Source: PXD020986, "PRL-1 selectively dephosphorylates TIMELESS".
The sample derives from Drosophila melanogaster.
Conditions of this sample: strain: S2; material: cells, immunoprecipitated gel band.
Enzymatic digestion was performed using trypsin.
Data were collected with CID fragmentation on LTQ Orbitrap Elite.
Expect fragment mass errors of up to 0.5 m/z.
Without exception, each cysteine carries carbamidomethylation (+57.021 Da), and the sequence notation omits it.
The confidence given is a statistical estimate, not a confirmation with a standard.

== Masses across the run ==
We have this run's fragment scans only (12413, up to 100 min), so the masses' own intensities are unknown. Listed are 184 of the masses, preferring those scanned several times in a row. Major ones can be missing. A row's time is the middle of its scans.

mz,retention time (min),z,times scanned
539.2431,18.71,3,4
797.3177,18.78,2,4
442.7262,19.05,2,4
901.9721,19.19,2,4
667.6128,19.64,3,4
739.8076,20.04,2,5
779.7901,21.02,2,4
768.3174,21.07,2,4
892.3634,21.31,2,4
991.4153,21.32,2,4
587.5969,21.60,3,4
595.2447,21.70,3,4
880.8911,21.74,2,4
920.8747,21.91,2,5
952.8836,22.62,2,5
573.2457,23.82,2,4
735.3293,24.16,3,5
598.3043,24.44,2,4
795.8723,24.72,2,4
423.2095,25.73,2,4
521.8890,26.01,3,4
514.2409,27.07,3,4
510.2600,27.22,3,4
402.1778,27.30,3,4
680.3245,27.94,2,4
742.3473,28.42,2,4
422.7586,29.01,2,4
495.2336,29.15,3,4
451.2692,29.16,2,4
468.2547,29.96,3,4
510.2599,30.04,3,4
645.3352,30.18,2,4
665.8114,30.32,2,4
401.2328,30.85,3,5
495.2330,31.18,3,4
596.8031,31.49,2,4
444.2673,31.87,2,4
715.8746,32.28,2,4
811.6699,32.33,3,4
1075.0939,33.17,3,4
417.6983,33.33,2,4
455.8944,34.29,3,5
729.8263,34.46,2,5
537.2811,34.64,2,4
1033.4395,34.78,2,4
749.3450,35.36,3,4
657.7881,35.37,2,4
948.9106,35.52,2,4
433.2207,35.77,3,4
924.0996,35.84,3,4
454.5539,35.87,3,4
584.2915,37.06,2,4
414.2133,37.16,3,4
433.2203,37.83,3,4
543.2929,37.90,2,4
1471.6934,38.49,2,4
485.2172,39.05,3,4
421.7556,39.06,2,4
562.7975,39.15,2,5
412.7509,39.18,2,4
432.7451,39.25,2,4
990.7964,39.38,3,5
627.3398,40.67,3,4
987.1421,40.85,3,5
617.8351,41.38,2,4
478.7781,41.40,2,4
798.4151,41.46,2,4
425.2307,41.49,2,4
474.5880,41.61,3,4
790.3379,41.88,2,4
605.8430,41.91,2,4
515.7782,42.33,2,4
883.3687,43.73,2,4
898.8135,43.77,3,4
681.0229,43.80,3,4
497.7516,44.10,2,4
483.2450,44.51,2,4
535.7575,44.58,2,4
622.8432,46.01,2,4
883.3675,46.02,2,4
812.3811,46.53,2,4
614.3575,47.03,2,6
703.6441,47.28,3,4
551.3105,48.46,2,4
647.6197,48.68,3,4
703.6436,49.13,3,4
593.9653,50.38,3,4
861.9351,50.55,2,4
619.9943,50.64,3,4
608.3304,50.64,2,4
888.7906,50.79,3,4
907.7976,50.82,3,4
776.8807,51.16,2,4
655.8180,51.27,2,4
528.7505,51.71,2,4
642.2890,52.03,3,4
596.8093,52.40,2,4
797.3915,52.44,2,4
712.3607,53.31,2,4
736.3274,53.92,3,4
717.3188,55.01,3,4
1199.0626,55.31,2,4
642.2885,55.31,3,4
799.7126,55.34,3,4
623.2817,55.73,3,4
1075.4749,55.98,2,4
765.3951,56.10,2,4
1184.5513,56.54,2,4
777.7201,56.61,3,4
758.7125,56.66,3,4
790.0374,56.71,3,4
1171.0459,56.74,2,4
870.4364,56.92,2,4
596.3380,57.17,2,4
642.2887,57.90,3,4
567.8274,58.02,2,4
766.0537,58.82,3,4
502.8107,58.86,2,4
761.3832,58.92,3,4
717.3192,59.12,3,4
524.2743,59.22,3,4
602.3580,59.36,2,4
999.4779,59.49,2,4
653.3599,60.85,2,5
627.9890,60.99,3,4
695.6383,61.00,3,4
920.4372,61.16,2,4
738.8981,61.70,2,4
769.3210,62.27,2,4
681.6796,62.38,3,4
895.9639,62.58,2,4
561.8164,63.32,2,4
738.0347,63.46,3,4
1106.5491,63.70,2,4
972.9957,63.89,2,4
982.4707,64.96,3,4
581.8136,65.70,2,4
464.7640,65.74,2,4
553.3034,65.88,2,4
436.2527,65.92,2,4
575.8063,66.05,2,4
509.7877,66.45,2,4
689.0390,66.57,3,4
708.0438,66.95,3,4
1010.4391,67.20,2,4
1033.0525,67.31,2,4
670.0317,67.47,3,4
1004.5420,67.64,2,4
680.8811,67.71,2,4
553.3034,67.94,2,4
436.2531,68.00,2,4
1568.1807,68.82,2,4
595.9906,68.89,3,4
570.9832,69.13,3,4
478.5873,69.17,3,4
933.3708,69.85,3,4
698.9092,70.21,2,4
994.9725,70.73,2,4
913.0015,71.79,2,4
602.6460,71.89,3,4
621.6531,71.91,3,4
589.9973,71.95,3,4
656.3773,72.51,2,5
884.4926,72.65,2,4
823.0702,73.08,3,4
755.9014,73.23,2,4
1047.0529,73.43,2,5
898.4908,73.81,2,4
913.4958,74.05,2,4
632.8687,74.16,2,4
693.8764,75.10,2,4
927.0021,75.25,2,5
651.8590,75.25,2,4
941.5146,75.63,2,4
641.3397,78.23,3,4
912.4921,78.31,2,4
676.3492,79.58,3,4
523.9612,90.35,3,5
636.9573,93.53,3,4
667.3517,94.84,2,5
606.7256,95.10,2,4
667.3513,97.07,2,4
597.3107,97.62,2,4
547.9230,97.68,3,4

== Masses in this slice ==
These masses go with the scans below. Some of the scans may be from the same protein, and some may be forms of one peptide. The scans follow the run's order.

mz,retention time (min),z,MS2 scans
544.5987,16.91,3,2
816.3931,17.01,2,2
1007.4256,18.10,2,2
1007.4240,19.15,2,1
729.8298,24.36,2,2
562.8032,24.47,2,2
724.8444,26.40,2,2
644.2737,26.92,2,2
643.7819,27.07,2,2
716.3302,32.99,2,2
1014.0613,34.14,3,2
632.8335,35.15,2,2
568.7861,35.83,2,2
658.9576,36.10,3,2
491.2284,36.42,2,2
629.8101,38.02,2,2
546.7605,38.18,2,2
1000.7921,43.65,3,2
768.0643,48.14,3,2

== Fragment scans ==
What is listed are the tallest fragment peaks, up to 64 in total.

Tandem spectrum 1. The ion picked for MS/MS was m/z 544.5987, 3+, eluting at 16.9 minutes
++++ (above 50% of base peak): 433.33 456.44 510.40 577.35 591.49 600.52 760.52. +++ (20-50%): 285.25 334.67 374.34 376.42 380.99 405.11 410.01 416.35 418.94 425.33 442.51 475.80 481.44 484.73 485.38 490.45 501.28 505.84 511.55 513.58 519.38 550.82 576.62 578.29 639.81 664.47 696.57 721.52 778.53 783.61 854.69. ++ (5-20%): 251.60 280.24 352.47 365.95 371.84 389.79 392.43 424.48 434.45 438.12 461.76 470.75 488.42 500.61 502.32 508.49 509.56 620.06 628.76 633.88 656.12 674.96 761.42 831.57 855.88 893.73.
Potential peptides:
1. RQPVGTGSAGGSGSGGSGR (prob. 99%)
Source protein: LP18708p (nocte, Q9W2U7)
Ion assignments:
ion	m/z
y5	433.33
y7	577.35
b14++	600.52
b10++	456.44
y8	664.47
y10	778.53
y9	721.52
b9	854.69
b4	481.44
y7 13C	578.29
y4	376.42
b8	783.61
y11++	425.33
b2	285.25
b7	696.57
y15++	576.62
b8++	392.43
y10++	389.79
y5 13C	434.45
b9 13C	855.88

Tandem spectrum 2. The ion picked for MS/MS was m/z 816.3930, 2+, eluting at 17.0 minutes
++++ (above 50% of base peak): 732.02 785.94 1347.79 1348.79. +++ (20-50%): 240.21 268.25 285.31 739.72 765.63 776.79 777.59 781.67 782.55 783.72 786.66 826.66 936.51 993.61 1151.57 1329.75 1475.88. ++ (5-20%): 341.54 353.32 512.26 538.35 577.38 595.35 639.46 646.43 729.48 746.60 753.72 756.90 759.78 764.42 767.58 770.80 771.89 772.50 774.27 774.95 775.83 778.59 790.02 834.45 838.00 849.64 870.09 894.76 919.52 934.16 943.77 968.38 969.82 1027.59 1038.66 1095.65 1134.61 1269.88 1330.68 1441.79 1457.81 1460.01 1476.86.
Same neutral mass as scan 1, at another charge and at about the same time. The peaks in common include scan 1's b2, b8 and y7.
Potential peptides:
1. RQPVGTGSAGGSGSGGSGR (prob. 99%)
Source protein: LP18708p (nocte, Q9W2U7)
Ion assignments:
ion	m/z
y17	1347.79
y17 13C	1348.79
b8	783.72
y18	1475.88
b2	285.31
y13	993.61
y17-H2O	1329.75
b8-H2O	765.63
b2-NH3	268.25
y12	936.51
y15	1151.57
y18 13C	1476.86
b5	538.35
y17-H2O 13C	1330.68
b18	1457.81
y7	577.38
b18++ or y18-H2O++	729.48
y11	849.64
b13-NH3	1095.65
y15-NH3	1134.61
y8-H2O	646.43
y12-NH3	919.52
b12-NH3	1038.66
b6	639.46

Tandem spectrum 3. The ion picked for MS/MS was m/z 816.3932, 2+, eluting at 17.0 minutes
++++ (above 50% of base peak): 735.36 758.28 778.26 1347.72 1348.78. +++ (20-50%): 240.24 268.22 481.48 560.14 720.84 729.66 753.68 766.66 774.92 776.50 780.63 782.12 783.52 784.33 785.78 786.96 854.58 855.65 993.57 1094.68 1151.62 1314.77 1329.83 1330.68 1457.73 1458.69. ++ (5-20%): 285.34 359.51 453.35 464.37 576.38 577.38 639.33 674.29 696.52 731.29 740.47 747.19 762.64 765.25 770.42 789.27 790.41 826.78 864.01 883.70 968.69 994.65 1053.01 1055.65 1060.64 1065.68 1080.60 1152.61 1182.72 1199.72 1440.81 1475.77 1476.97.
The same precursor as scan 2 and at about the same time. Shared peaks include scan 2's b6, b8, b18, y7, y13, y15, y17 and y18.
Potential peptides:
1. RQPVGTGSAGGSGSGGSGR (prob. 99%)
Source protein: LP18708p (nocte, Q9W2U7)
Ion assignments:
ion	m/z
y17	1347.72
y10	778.26
y17 13C	1348.78
y15	1151.62
b8	783.52
y13	993.57
b18	1457.73
y14 or b13-H2O	1094.68
b2-NH3	268.22
b9	854.58
b18++ or y18-H2O++	729.66
b4	481.48
y18	1475.77
y7	577.38
y13 13C	994.65
a4	453.35
b14	1199.72
y15 13C	1152.61
b14-NH3	1182.72
b11	968.69
y18 13C	1476.97
b12	1055.65
b2	285.34
b4-NH3	464.37
y15++	576.38
b6	639.33
b7	696.52
b18-NH3	1440.81

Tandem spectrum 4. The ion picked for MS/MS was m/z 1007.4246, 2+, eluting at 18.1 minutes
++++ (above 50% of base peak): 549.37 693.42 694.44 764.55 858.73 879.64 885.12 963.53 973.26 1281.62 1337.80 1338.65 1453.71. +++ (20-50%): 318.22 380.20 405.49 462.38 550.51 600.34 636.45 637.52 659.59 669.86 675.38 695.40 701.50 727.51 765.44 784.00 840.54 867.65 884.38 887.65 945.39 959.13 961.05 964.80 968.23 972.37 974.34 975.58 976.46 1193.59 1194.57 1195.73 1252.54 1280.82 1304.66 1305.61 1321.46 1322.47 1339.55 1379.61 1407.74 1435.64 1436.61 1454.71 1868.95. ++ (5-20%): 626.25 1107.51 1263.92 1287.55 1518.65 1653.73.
Potential peptides:
1. FVNSNNGSSNNN[+0.9840]AGSSGSGNK (prob. 60%)
2. FVNSNNGSSN[+0.9840]NNAGSSGSGNK (prob. 15%)
3. FVNSNNGSSNN[+0.9840]NAGSSGSGNK (prob. 15%)
Source protein: LP18708p (nocte, Q9W2U7)
Ion assignments for the leading candidate:
ion	m/z
y8	693.42
y15	1338.65
y6	549.37
y9	764.55
y14	1281.62
y10	879.64
y8 13C	694.44
y13	1194.57
y15 13C	1339.55
y5	462.38
y7	636.45
y15++	669.86
y13 13C	1195.73
y4	405.49
y19++	884.38
y6 13C	550.51
y11-NH3	976.46
y3	318.22
y8-H2O	675.38
y17++	784.00
y9 13C	765.44
y12	1107.51
y18	1653.73

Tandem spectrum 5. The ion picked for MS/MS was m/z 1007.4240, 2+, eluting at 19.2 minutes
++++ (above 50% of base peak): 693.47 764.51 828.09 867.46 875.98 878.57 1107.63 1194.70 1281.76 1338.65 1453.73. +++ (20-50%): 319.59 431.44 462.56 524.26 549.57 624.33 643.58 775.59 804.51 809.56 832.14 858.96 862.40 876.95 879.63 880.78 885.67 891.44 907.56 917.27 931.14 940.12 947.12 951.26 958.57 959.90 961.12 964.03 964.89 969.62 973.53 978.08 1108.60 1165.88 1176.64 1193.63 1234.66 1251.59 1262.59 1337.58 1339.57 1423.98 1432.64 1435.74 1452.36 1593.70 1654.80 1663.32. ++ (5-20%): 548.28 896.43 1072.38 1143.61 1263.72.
Potential peptides:
1. FVNSNNGSSNNN[+0.9840]AGSSGSGNK (prob. 45%)
2. FVNSNNGSSNN[+0.9840]NAGSSGSGNK (prob. 20%)
3. FVNSNN[+0.9840]GSSNNNAGSSGSGNK (prob. 15%)
4. FVNSNNGSSN[+0.9840]NNAGSSGSGNK (prob. 15%)
Source protein: LP18708p (nocte, Q9W2U7)
Ion assignments for the leading candidate:
ion	m/z
y15	1338.65
y9	764.51
y13	1194.70
y12	1107.63
y14	1281.76
y8	693.47
y6	549.57
y15 13C	1339.57
b4-NH3	431.44
y10-NH3	862.40
y5	462.56
y12 13C	1108.60
y16-NH3	1435.74
b9	907.56

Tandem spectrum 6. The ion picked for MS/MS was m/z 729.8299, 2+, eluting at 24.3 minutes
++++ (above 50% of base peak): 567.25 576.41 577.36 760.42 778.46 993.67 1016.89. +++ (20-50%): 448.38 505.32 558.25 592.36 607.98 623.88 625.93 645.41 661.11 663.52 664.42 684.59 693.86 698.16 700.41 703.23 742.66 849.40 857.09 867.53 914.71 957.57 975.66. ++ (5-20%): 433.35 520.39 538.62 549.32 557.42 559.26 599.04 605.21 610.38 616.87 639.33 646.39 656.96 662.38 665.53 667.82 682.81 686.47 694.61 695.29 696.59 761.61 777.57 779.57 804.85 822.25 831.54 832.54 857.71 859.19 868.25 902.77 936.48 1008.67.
Relative to scan 2, this peptide measures about 173.13 Da lighter. Shared peaks include that scan's y11, y12 and y13. Shifted by that mass: that scan's b8 to 610.38 (b7 here).
Potential peptides:
1. [-17.0265]-QPVGTGSAGGSGSGGSGR (prob. 99%)
Source protein: LP18708p (nocte, Q9W2U7)
Ion assignments:
ion	m/z
y10	778.46
y15++	576.41
y13	993.67
b5-H2O	448.38
y11	849.40
b7-H2O	592.36
b6-H2O	505.32
y16++	625.93
y5	433.35
y12	936.48
y6	520.39
y10 13C	779.57
b7	610.38

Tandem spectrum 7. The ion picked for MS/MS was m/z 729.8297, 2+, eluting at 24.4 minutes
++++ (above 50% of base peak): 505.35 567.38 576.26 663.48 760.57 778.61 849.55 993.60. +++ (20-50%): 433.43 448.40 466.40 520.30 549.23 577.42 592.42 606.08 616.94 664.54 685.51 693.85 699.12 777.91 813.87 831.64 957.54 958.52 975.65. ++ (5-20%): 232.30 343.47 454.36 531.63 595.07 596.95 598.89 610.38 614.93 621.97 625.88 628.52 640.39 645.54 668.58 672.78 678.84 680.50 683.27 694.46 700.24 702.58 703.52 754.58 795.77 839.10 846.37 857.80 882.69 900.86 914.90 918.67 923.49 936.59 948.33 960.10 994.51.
The same precursor as scan 6 and at about the same time. Shared peaks include that scan's b7, y5, y6, y10, y11, y12, y13 and y15++.
Potential peptides:
1. [-17.0265]-QPVGTGSAGGSGSGGSGR (prob. 99%)
Source protein: LP18708p (nocte, Q9W2U7)
Ion assignments:
ion	m/z
y10	778.61
y15++	576.26
y13	993.60
y11	849.55
b6-H2O	505.35
b8-H2O	663.48
y6	520.30
b5-H2O	448.40
b5	466.40
y5	433.43
b7-H2O	592.42
b7	610.38
y12	936.59
y13 13C	994.51
y2	232.30
b11	882.69

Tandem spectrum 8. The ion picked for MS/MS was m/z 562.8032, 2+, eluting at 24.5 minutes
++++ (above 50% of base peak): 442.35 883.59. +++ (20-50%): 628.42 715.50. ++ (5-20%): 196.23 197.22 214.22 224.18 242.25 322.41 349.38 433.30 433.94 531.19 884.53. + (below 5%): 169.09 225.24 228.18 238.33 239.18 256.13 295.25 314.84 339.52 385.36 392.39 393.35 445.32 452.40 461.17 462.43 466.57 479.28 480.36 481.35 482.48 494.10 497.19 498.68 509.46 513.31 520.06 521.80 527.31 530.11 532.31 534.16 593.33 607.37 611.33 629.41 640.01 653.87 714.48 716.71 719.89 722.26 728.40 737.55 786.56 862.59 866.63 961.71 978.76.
Potential peptides:
1. QLPASPQQQK (prob. 99%)
Source protein: LP18708p (nocte, Q9W2U7)
Ion assignments:
ion	m/z
y8	883.59
y8++	442.35
y5	628.42
y6	715.50
y8-H2O++	433.30
a2	214.22
b2-H2O	224.18
b2	242.25
y8 13C	884.53
b3-NH3	322.41
b5-NH3	480.36
y7	786.56
b9-NH3	961.71
b4-NH3	393.35
b5-H2O	479.28
y5 13C	629.41
y8-NH3	866.63
y5++	314.84
b4-H2O	392.39

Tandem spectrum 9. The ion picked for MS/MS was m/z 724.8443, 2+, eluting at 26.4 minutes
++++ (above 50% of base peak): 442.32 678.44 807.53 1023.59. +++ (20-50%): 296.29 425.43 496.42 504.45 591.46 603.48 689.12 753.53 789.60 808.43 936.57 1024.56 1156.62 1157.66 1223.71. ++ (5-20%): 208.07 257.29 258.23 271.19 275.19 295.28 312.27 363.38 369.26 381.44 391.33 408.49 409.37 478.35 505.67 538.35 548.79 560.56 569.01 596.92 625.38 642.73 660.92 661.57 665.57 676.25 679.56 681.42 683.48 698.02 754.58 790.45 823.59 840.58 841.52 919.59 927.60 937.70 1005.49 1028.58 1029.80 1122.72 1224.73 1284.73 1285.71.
Potential peptides:
1. QPSLSEESSTQQK (prob. 99%)
Source protein: LP18708p (nocte, Q9W2U7)
Ion assignments:
ion	m/z
y9	1023.59
y6	678.44
y7	807.53
y8	936.57
y11	1223.71
y5	591.46
b11-H2O	1156.62
y4	504.45
y7 13C	808.43
b7-H2O	753.53
b5-NH3	496.42
b3-NH3	296.29
y9 13C	1024.56
b9-H2O	927.60
b8-NH3	841.52
b10-H2O	1028.58
y6 13C	679.56
y11 13C	1224.73
b12-NH3	1285.71
b4-NH3	409.37
y10++	569.01
b8-H2O	840.58
y2-NH3	258.23
y8 13C	937.70
y12++	660.92
b7-H2O 13C	754.58
b6-NH3	625.38
y2	275.19
b3-H2O	295.28
y2-H2O	257.29
b4-H2O	408.49
b12-H2O	1284.73

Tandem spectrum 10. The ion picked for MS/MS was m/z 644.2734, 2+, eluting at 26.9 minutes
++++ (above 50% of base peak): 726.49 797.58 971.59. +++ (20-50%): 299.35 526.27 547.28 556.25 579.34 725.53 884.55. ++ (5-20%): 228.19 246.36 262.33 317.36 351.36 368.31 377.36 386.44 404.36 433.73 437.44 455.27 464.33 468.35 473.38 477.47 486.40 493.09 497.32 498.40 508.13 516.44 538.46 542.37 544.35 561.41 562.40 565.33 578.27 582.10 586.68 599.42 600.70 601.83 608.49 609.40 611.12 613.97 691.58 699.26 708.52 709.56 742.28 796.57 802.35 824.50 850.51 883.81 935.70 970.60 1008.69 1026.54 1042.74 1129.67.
Potential peptides:
1. SASASSAFDSN[+0.9840]SR (prob. 99%)
Source protein: LP18708p (nocte, Q9W2U7)
Ion assignments:
ion	m/z
y6	726.49
y9	971.59
y7	797.58
y5	579.34
y8	884.55
b4-H2O	299.35
y2	262.33
b7-H2O	544.35
y4	464.33
b3-H2O	228.19
y11++	565.33
y11	1129.67
b8	709.56
b9	824.50
b5-H2O	386.44
y3	377.36
y10	1042.74
b6-H2O	473.38
b11	1026.54
b3	246.36
y9++	486.40
b11-H2O	1008.69
y6-H2O	708.52
y5-H2O	561.41
b5	404.36
b4	317.36

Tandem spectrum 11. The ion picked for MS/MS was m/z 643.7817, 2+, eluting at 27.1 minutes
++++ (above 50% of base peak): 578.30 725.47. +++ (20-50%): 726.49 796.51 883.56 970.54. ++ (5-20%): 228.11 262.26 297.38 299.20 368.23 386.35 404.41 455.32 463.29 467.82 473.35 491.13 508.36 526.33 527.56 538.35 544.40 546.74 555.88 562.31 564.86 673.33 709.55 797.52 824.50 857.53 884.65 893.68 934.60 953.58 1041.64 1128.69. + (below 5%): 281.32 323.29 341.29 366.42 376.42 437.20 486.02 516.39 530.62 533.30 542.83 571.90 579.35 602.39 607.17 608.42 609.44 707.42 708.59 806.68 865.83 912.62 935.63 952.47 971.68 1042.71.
Compared with scan 10, the neutral mass is about 0.98 Da lighter. The peaks in common include that scan's b5, b8, b9, y2 and y11++.
Potential peptides:
1. SASASSAFDSNSR (prob. 99%)
Source protein: LP18708p (nocte, Q9W2U7)
Ion assignments:
ion	m/z
y6	725.47
y5	578.30
y8	883.56
y9	970.54
y7	796.51
y6 13C	726.49
y4	463.29
y11-H2O++	555.88
b7-H2O	544.40
b4-H2O	299.20
y7 13C	797.52
b3-H2O	228.11
y11++	564.86
b5-H2O	386.35
y10	1041.64
b6-H2O	473.35
b9	824.50
y8 13C	884.65
b7	562.31
b5	404.41
y11	1128.69
b8	709.55
y2	262.26
y9-NH3	953.58
y3	376.42
y6-H2O	707.42
y9-H2O	952.47
y10 13C	1042.71
y5 13C	579.35
y9 13C	971.68

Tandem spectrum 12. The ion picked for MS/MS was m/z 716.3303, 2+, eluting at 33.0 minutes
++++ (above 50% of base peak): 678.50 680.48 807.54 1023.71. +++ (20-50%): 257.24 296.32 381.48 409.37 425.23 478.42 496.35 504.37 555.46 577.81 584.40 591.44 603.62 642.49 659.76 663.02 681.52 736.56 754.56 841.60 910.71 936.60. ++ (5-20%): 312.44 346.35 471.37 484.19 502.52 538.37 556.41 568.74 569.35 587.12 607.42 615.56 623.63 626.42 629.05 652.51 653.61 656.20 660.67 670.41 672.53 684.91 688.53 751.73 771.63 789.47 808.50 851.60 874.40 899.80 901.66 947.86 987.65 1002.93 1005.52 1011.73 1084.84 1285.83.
Relative to scan 9, this peptide measures about 17.03 Da lighter. Recurring here: scan 9's y4, y5, y6, y7, y8 and y9.
Potential peptides:
1. [-17.0265]-QPSLSEESSTQQK (prob. 99%)
Source protein: LP18708p (nocte, Q9W2U7)
Ion assignments:
ion	m/z
y6	678.50
y7	807.54
y9	1023.71
y8	936.60
b8	841.60
y5	591.44
b7	754.56
b5	496.35
y4	504.37
b4	409.37
b5-H2O	478.42
y2-H2O	257.24
b3	296.32
b7-H2O	736.56
b6-H2O	607.42
y7 13C	808.50
b12	1285.83

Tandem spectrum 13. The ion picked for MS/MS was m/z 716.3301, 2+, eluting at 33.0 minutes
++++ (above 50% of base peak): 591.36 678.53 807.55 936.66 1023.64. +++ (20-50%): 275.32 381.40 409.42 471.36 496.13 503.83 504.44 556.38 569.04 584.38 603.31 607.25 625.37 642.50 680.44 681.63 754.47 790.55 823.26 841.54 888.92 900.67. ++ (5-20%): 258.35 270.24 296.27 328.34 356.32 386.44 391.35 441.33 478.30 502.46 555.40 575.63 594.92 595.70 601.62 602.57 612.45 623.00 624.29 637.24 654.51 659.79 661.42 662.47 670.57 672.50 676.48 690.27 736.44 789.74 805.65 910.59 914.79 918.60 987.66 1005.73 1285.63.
The same precursor as scan 12 and at about the same time. Shared peaks include scan 12's b8, b12, y4, y5, y6, y7, y8 and y9.
Potential peptides:
1. [-17.0265]-QPSLSEESSTQQK (prob. 99%)
Source protein: LP18708p (nocte, Q9W2U7)
Ion assignments:
ion	m/z
y6	678.53
y7	807.55
y9	1023.64
y8	936.66
y5	591.36
b8	841.54
a4	381.40
y4	504.44
b7	754.47
b4	409.42
y10++	569.04
y2	275.32
b6	625.37
y7-NH3	790.55
b9-H2O	910.59
b3	296.27
b5-H2O	478.30
y11++	612.45
b12	1285.63
b4-H2O	391.35
b7-H2O	736.44
y8-H2O	918.60

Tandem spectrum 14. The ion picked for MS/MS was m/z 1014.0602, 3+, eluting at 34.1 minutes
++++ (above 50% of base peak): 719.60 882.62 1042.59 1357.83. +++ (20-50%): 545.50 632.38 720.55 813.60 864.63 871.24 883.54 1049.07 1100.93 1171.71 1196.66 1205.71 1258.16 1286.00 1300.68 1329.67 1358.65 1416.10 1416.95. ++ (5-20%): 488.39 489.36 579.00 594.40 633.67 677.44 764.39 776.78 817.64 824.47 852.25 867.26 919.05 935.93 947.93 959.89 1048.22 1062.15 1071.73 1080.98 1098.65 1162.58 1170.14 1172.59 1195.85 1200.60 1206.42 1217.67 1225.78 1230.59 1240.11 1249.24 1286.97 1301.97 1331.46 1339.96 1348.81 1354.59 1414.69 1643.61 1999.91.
Potential peptides:
1. YYGSGGEQSEHSEDVDEECYSSGGGGAAR (prob. 90%)
Source protein: LP18708p (nocte, Q9W2U7)
Ion assignments:
ion	m/z
y27++	1357.83
y9	719.60
y10	882.62
y11	1042.59
y8	632.38
y13	1300.68
b16++	871.24
y25++	1286.00
y12	1171.71
b15++	813.60
y10-H2O	864.63
y7	545.50
y10 13C	883.54
y9 13C	720.55
y6	488.39
y27-H2O++	1348.81
b8-H2O	824.47
y12 13C	1172.59
y22+++	776.78

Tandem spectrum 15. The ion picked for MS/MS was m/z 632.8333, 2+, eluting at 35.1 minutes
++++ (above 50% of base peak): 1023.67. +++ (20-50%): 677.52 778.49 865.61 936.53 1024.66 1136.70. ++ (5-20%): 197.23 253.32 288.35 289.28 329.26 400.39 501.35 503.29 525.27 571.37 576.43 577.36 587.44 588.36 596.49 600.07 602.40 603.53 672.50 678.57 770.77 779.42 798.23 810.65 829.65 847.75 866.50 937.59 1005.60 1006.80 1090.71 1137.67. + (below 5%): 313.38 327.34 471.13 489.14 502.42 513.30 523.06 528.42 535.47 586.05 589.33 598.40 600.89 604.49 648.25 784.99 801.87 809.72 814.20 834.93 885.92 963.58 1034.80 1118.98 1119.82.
Potential peptides:
1. KLSASTTSWQR (prob. 99%)
Source protein: LP18708p (nocte, Q9W2U7)
Ion assignments:
ion	m/z
y9	1023.67
y7	865.61
y10	1136.70
y9 13C	1024.66
y6	778.49
y5	677.52
y8	936.53
y10 13C	1137.67
y4	576.43
y7 13C	866.50
y5 13C	678.57
y6 13C	779.42
y9-H2O	1005.60
y8 13C	937.59
b4	400.39
y9-H2O 13C	1006.80
b10	1090.71
y4 13C	577.36
b3	329.26
b7-NH3	672.50
b6-NH3	571.37

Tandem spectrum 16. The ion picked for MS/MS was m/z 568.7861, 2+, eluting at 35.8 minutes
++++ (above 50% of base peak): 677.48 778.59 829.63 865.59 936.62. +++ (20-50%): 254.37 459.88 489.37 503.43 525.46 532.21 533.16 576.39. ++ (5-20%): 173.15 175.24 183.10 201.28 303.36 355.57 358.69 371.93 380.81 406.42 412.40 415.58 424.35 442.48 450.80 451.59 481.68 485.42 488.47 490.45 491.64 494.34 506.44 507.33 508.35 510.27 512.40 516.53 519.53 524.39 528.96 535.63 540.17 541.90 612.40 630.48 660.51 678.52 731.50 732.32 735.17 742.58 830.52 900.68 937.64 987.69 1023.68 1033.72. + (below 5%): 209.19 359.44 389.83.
Against scan 15, the neutral mass is about 128.09 Da lighter. The peaks in common include scan 15's y4, y5, y6, y7, y8 and y9. Shifted by that mass: that scan's b3 to 201.28 (b2 here).
Potential peptides:
1. LSASTTSWQR (prob. 99%)
Source protein: LP18708p (nocte, Q9W2U7)
Ion assignments:
ion	m/z
y5	677.48
y7	865.59
y6	778.59
y8	936.62
y3	489.37
y4	576.39
b3-H2O	254.37
y8-H2O++	459.88
y9-H2O++	503.43
y9	1023.68
y3 13C	490.45
y7-H2O++	424.35
b2	201.28
y5 13C	678.52
y2	303.36
y1	175.24
b5-H2O	442.48
y9++	512.40
y8 13C	937.64
y5-NH3	660.51
b7-H2O	630.48
y6++	389.83

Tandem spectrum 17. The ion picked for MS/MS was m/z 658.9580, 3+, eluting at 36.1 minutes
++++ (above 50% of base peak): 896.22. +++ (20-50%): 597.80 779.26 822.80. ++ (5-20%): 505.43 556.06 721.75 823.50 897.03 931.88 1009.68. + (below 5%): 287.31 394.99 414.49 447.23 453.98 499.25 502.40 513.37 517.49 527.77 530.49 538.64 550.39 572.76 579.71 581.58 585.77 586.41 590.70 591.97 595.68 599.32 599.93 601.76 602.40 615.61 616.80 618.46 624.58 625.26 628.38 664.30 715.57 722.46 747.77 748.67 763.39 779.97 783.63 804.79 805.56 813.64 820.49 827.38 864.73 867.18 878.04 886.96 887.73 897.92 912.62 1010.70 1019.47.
Potential peptides:
1. LAFSDDESTPEEHQGQGK (prob. 99%)
Source protein: LP18708p (nocte, Q9W2U7)
Ion assignments:
ion	m/z
y16++	896.22
y15++ or b15++	822.80
y14++	779.26
y16+++	597.80
y17++	931.88
y13++	721.75
y9++	505.43
y10++	556.06
y11++	599.32

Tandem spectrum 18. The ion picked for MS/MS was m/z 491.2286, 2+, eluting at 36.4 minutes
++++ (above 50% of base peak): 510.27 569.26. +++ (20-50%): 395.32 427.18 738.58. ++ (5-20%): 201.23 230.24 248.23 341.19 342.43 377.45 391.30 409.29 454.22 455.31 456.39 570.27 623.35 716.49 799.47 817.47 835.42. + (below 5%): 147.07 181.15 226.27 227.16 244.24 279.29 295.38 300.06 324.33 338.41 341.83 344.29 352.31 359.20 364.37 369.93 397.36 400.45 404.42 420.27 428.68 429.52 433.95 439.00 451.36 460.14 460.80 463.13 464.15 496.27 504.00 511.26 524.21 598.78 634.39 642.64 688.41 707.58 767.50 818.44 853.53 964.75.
Potential peptides:
1. QDDIDFTK (prob. 99%)
Source protein: LP18708p (nocte, Q9W2U7)
Ion assignments:
ion	m/z
y4	510.27
b5-H2O	569.26
y3	395.32
y7++	427.18
y6	738.58
b4-NH3	455.31
b6-H2O	716.49
y5	623.35
b3-H2O	341.19
y2	248.23
b7-H2O	817.47
b4-H2O	454.22
b4-NH3 13C	456.39
y2-H2O	230.24
b2-NH3	227.16
y1	147.07
y7	853.53
y4 13C	511.26
b2	244.24
b3	359.20

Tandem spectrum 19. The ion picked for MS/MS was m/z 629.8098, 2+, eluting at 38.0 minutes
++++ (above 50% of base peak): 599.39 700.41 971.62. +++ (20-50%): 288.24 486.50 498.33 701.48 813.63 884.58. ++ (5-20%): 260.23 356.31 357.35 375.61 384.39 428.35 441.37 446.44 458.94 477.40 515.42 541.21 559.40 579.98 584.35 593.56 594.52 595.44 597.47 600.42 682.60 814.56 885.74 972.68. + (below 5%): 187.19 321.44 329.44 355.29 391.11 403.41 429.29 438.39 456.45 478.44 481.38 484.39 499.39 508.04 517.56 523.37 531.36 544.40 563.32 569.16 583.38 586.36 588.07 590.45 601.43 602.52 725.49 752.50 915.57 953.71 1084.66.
Potential peptides:
1. TWSAITTGHER (prob. 99%)
Source protein: LP18708p (nocte, Q9W2U7)
Ion assignments:
ion	m/z
y6	700.41
y9	971.62
y5	599.39
y6 13C	701.48
y7	813.63
y4	498.33
y8	884.58
b2	288.24
y9++	486.50
y9 13C	972.68
a2	260.23
b4-H2O	428.35
y9-H2O++	477.40
b3-H2O	357.35
y8 13C	885.74
b4	446.44
y5 13C	600.42
y3	441.37
y7 13C	814.56
b5	559.40
b10	1084.66
y4 13C	499.39
a5	531.36
y4-NH3	481.38

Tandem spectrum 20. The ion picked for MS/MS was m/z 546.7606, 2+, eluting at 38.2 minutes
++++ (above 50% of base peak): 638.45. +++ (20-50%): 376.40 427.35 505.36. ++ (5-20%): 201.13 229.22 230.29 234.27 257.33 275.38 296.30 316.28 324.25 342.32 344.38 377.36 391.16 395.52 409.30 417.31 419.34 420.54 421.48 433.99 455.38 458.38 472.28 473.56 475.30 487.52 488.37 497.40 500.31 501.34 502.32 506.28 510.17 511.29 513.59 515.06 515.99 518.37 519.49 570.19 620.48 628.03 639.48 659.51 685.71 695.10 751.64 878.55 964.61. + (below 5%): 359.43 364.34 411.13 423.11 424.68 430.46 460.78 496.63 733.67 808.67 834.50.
Potential peptides:
1. [-17.0265]-QDDIDFTKK (prob. 98%)
Source protein: LP18708p (nocte, Q9W2U7)
Ion assignments:
ion	m/z
y5	638.45
y3	376.40
a4	427.35
y5 13C	639.48
b3	342.32
y7++	433.99
b4	455.38
b5	570.19
y5-H2O	620.48
y6	751.64
y3 13C	377.36
y2	275.38
y2-H2O	257.33
y8-NH3	964.61
b3-H2O	324.25
y3-NH3	359.43
y6-H2O	733.67

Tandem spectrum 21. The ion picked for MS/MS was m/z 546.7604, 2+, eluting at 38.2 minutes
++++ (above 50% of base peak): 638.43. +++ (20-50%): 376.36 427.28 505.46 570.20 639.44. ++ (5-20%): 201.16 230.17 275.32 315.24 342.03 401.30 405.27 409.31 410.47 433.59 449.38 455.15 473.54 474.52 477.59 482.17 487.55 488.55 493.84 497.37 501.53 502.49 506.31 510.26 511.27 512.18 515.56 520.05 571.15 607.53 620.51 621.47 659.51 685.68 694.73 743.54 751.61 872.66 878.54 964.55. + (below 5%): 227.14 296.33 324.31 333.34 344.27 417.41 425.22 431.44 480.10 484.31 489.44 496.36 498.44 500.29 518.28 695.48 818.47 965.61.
Same precursor as scan 20 and at about the same time. Shared peaks include that scan's b3, b4, b5, y2, y3, y5 and y6.
Potential peptides:
1. [-17.0265]-QDDIDFTKK (prob. 99%)
Source protein: LP18708p (nocte, Q9W2U7)
Ion assignments:
ion	m/z
y5	638.43
y3	376.36
b5	570.20
y5 13C	639.44
b3	342.03
y5-H2O	620.51
y6	751.61
b4	455.15
y8-NH3	964.55
b5 13C	571.15
y2	275.32
b7	818.47
b2	227.14
y8-NH3 13C	965.61

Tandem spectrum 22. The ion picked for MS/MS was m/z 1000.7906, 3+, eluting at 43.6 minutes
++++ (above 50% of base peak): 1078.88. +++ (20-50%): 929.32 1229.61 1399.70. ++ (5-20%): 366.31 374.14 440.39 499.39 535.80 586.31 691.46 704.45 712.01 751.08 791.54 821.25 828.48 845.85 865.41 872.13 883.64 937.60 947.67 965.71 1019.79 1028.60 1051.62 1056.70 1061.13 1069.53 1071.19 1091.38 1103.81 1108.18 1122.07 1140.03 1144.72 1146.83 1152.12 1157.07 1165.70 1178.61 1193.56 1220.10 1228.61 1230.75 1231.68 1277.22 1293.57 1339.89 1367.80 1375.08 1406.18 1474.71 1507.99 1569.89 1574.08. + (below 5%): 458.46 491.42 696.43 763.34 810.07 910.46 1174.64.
Potential peptides:
1. GSISSLGSGVTPTGGAGGGGGGVSSSSSAGGDYGQK (prob. 60%)
Source protein: LP18708p (nocte, Q9W2U7), if the peptide is right
Ion assignments:
ion	m/z
y26++	1078.88
y23++ or b24++	929.32
y30++	1228.61
b13	1144.72
y21++	872.13
y26-H2O++	1069.53
b28++	1103.81
y9-NH3	865.41

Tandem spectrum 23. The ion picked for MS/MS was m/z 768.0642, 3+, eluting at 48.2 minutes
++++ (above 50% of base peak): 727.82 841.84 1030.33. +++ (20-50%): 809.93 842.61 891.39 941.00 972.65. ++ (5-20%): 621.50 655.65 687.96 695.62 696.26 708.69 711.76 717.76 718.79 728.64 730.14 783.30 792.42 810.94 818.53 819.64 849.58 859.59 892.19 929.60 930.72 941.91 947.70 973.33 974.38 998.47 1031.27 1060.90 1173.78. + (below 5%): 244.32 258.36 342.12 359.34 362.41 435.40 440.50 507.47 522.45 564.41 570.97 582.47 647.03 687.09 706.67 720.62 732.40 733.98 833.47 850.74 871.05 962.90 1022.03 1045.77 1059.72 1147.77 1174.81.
Potential peptides:
1. DKDYVVEPEVAQM[+15.9949]QRPIIR (prob. 90%)
Source protein: LP18708p (nocte, Q9W2U7)
Ion assignments:
ion	m/z
y14++	841.84
y17++	1030.33
y12++	727.82
y15++	891.39
y16++	972.65
y13++	792.42
y18+++	730.14
y7	929.60
b5	621.50
b7	849.58
y7 13C	930.72
b7 13C	850.74
b3	359.34
b2	244.32
b3-NH3	342.12

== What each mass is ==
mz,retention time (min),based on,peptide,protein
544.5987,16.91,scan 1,RQPVGTGSAGGSGSGGSGR,nocte
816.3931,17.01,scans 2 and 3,RQPVGTGSAGGSGSGGSGR,nocte
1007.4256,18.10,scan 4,FVNSNNGSSNNN[+0.9840]AGSSGSGNK (site uncertain),nocte
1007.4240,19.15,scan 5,FVNSNNGSSNNN[+0.9840]AGSSGSGNK (site uncertain),nocte
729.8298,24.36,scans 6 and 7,[-17.0265]-QPVGTGSAGGSGSGGSGR,nocte
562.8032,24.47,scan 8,QLPASPQQQK,nocte
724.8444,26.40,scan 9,QPSLSEESSTQQK,nocte
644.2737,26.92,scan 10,SASASSAFDSN[+0.9840]SR,nocte
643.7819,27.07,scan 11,SASASSAFDSNSR,nocte
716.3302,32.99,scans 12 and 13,[-17.0265]-QPSLSEESSTQQK,nocte
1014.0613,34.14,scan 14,YYGSGGEQSEHSEDVDEECYSSGGGGAAR,nocte
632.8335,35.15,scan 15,KLSASTTSWQR,nocte
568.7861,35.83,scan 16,LSASTTSWQR,nocte
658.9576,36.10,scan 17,LAFSDDESTPEEHQGQGK,nocte
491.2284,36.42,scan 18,QDDIDFTK,nocte
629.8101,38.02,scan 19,TWSAITTGHER,nocte
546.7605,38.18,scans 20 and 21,[-17.0265]-QDDIDFTKK,nocte
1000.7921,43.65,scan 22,GSISSLGSGVTPTGGAGGGGGGVSSSSSAGGDYGQK (uncertain),"nocte, if the peptide is right"
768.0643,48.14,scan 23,DKDYVVEPEVAQM[+15.9949]QRPIIR,nocte

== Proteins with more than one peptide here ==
- Scans 1, 2, 3, 4, 5, 6, 7, 8, 9, 10, 11, 12, 13, 14, 15, 16, 17, 18, 19, 20, 21 and 23: 14 peptides of LP18708p (nocte, Q9W2U7). These scans cover residues 165-185, 231-241, 533-551, 570-596, 616-626, 840-852, 999-1021, 1129-1157 and 1206-1224 of its 2309 residues. Scan 22 may belong here too.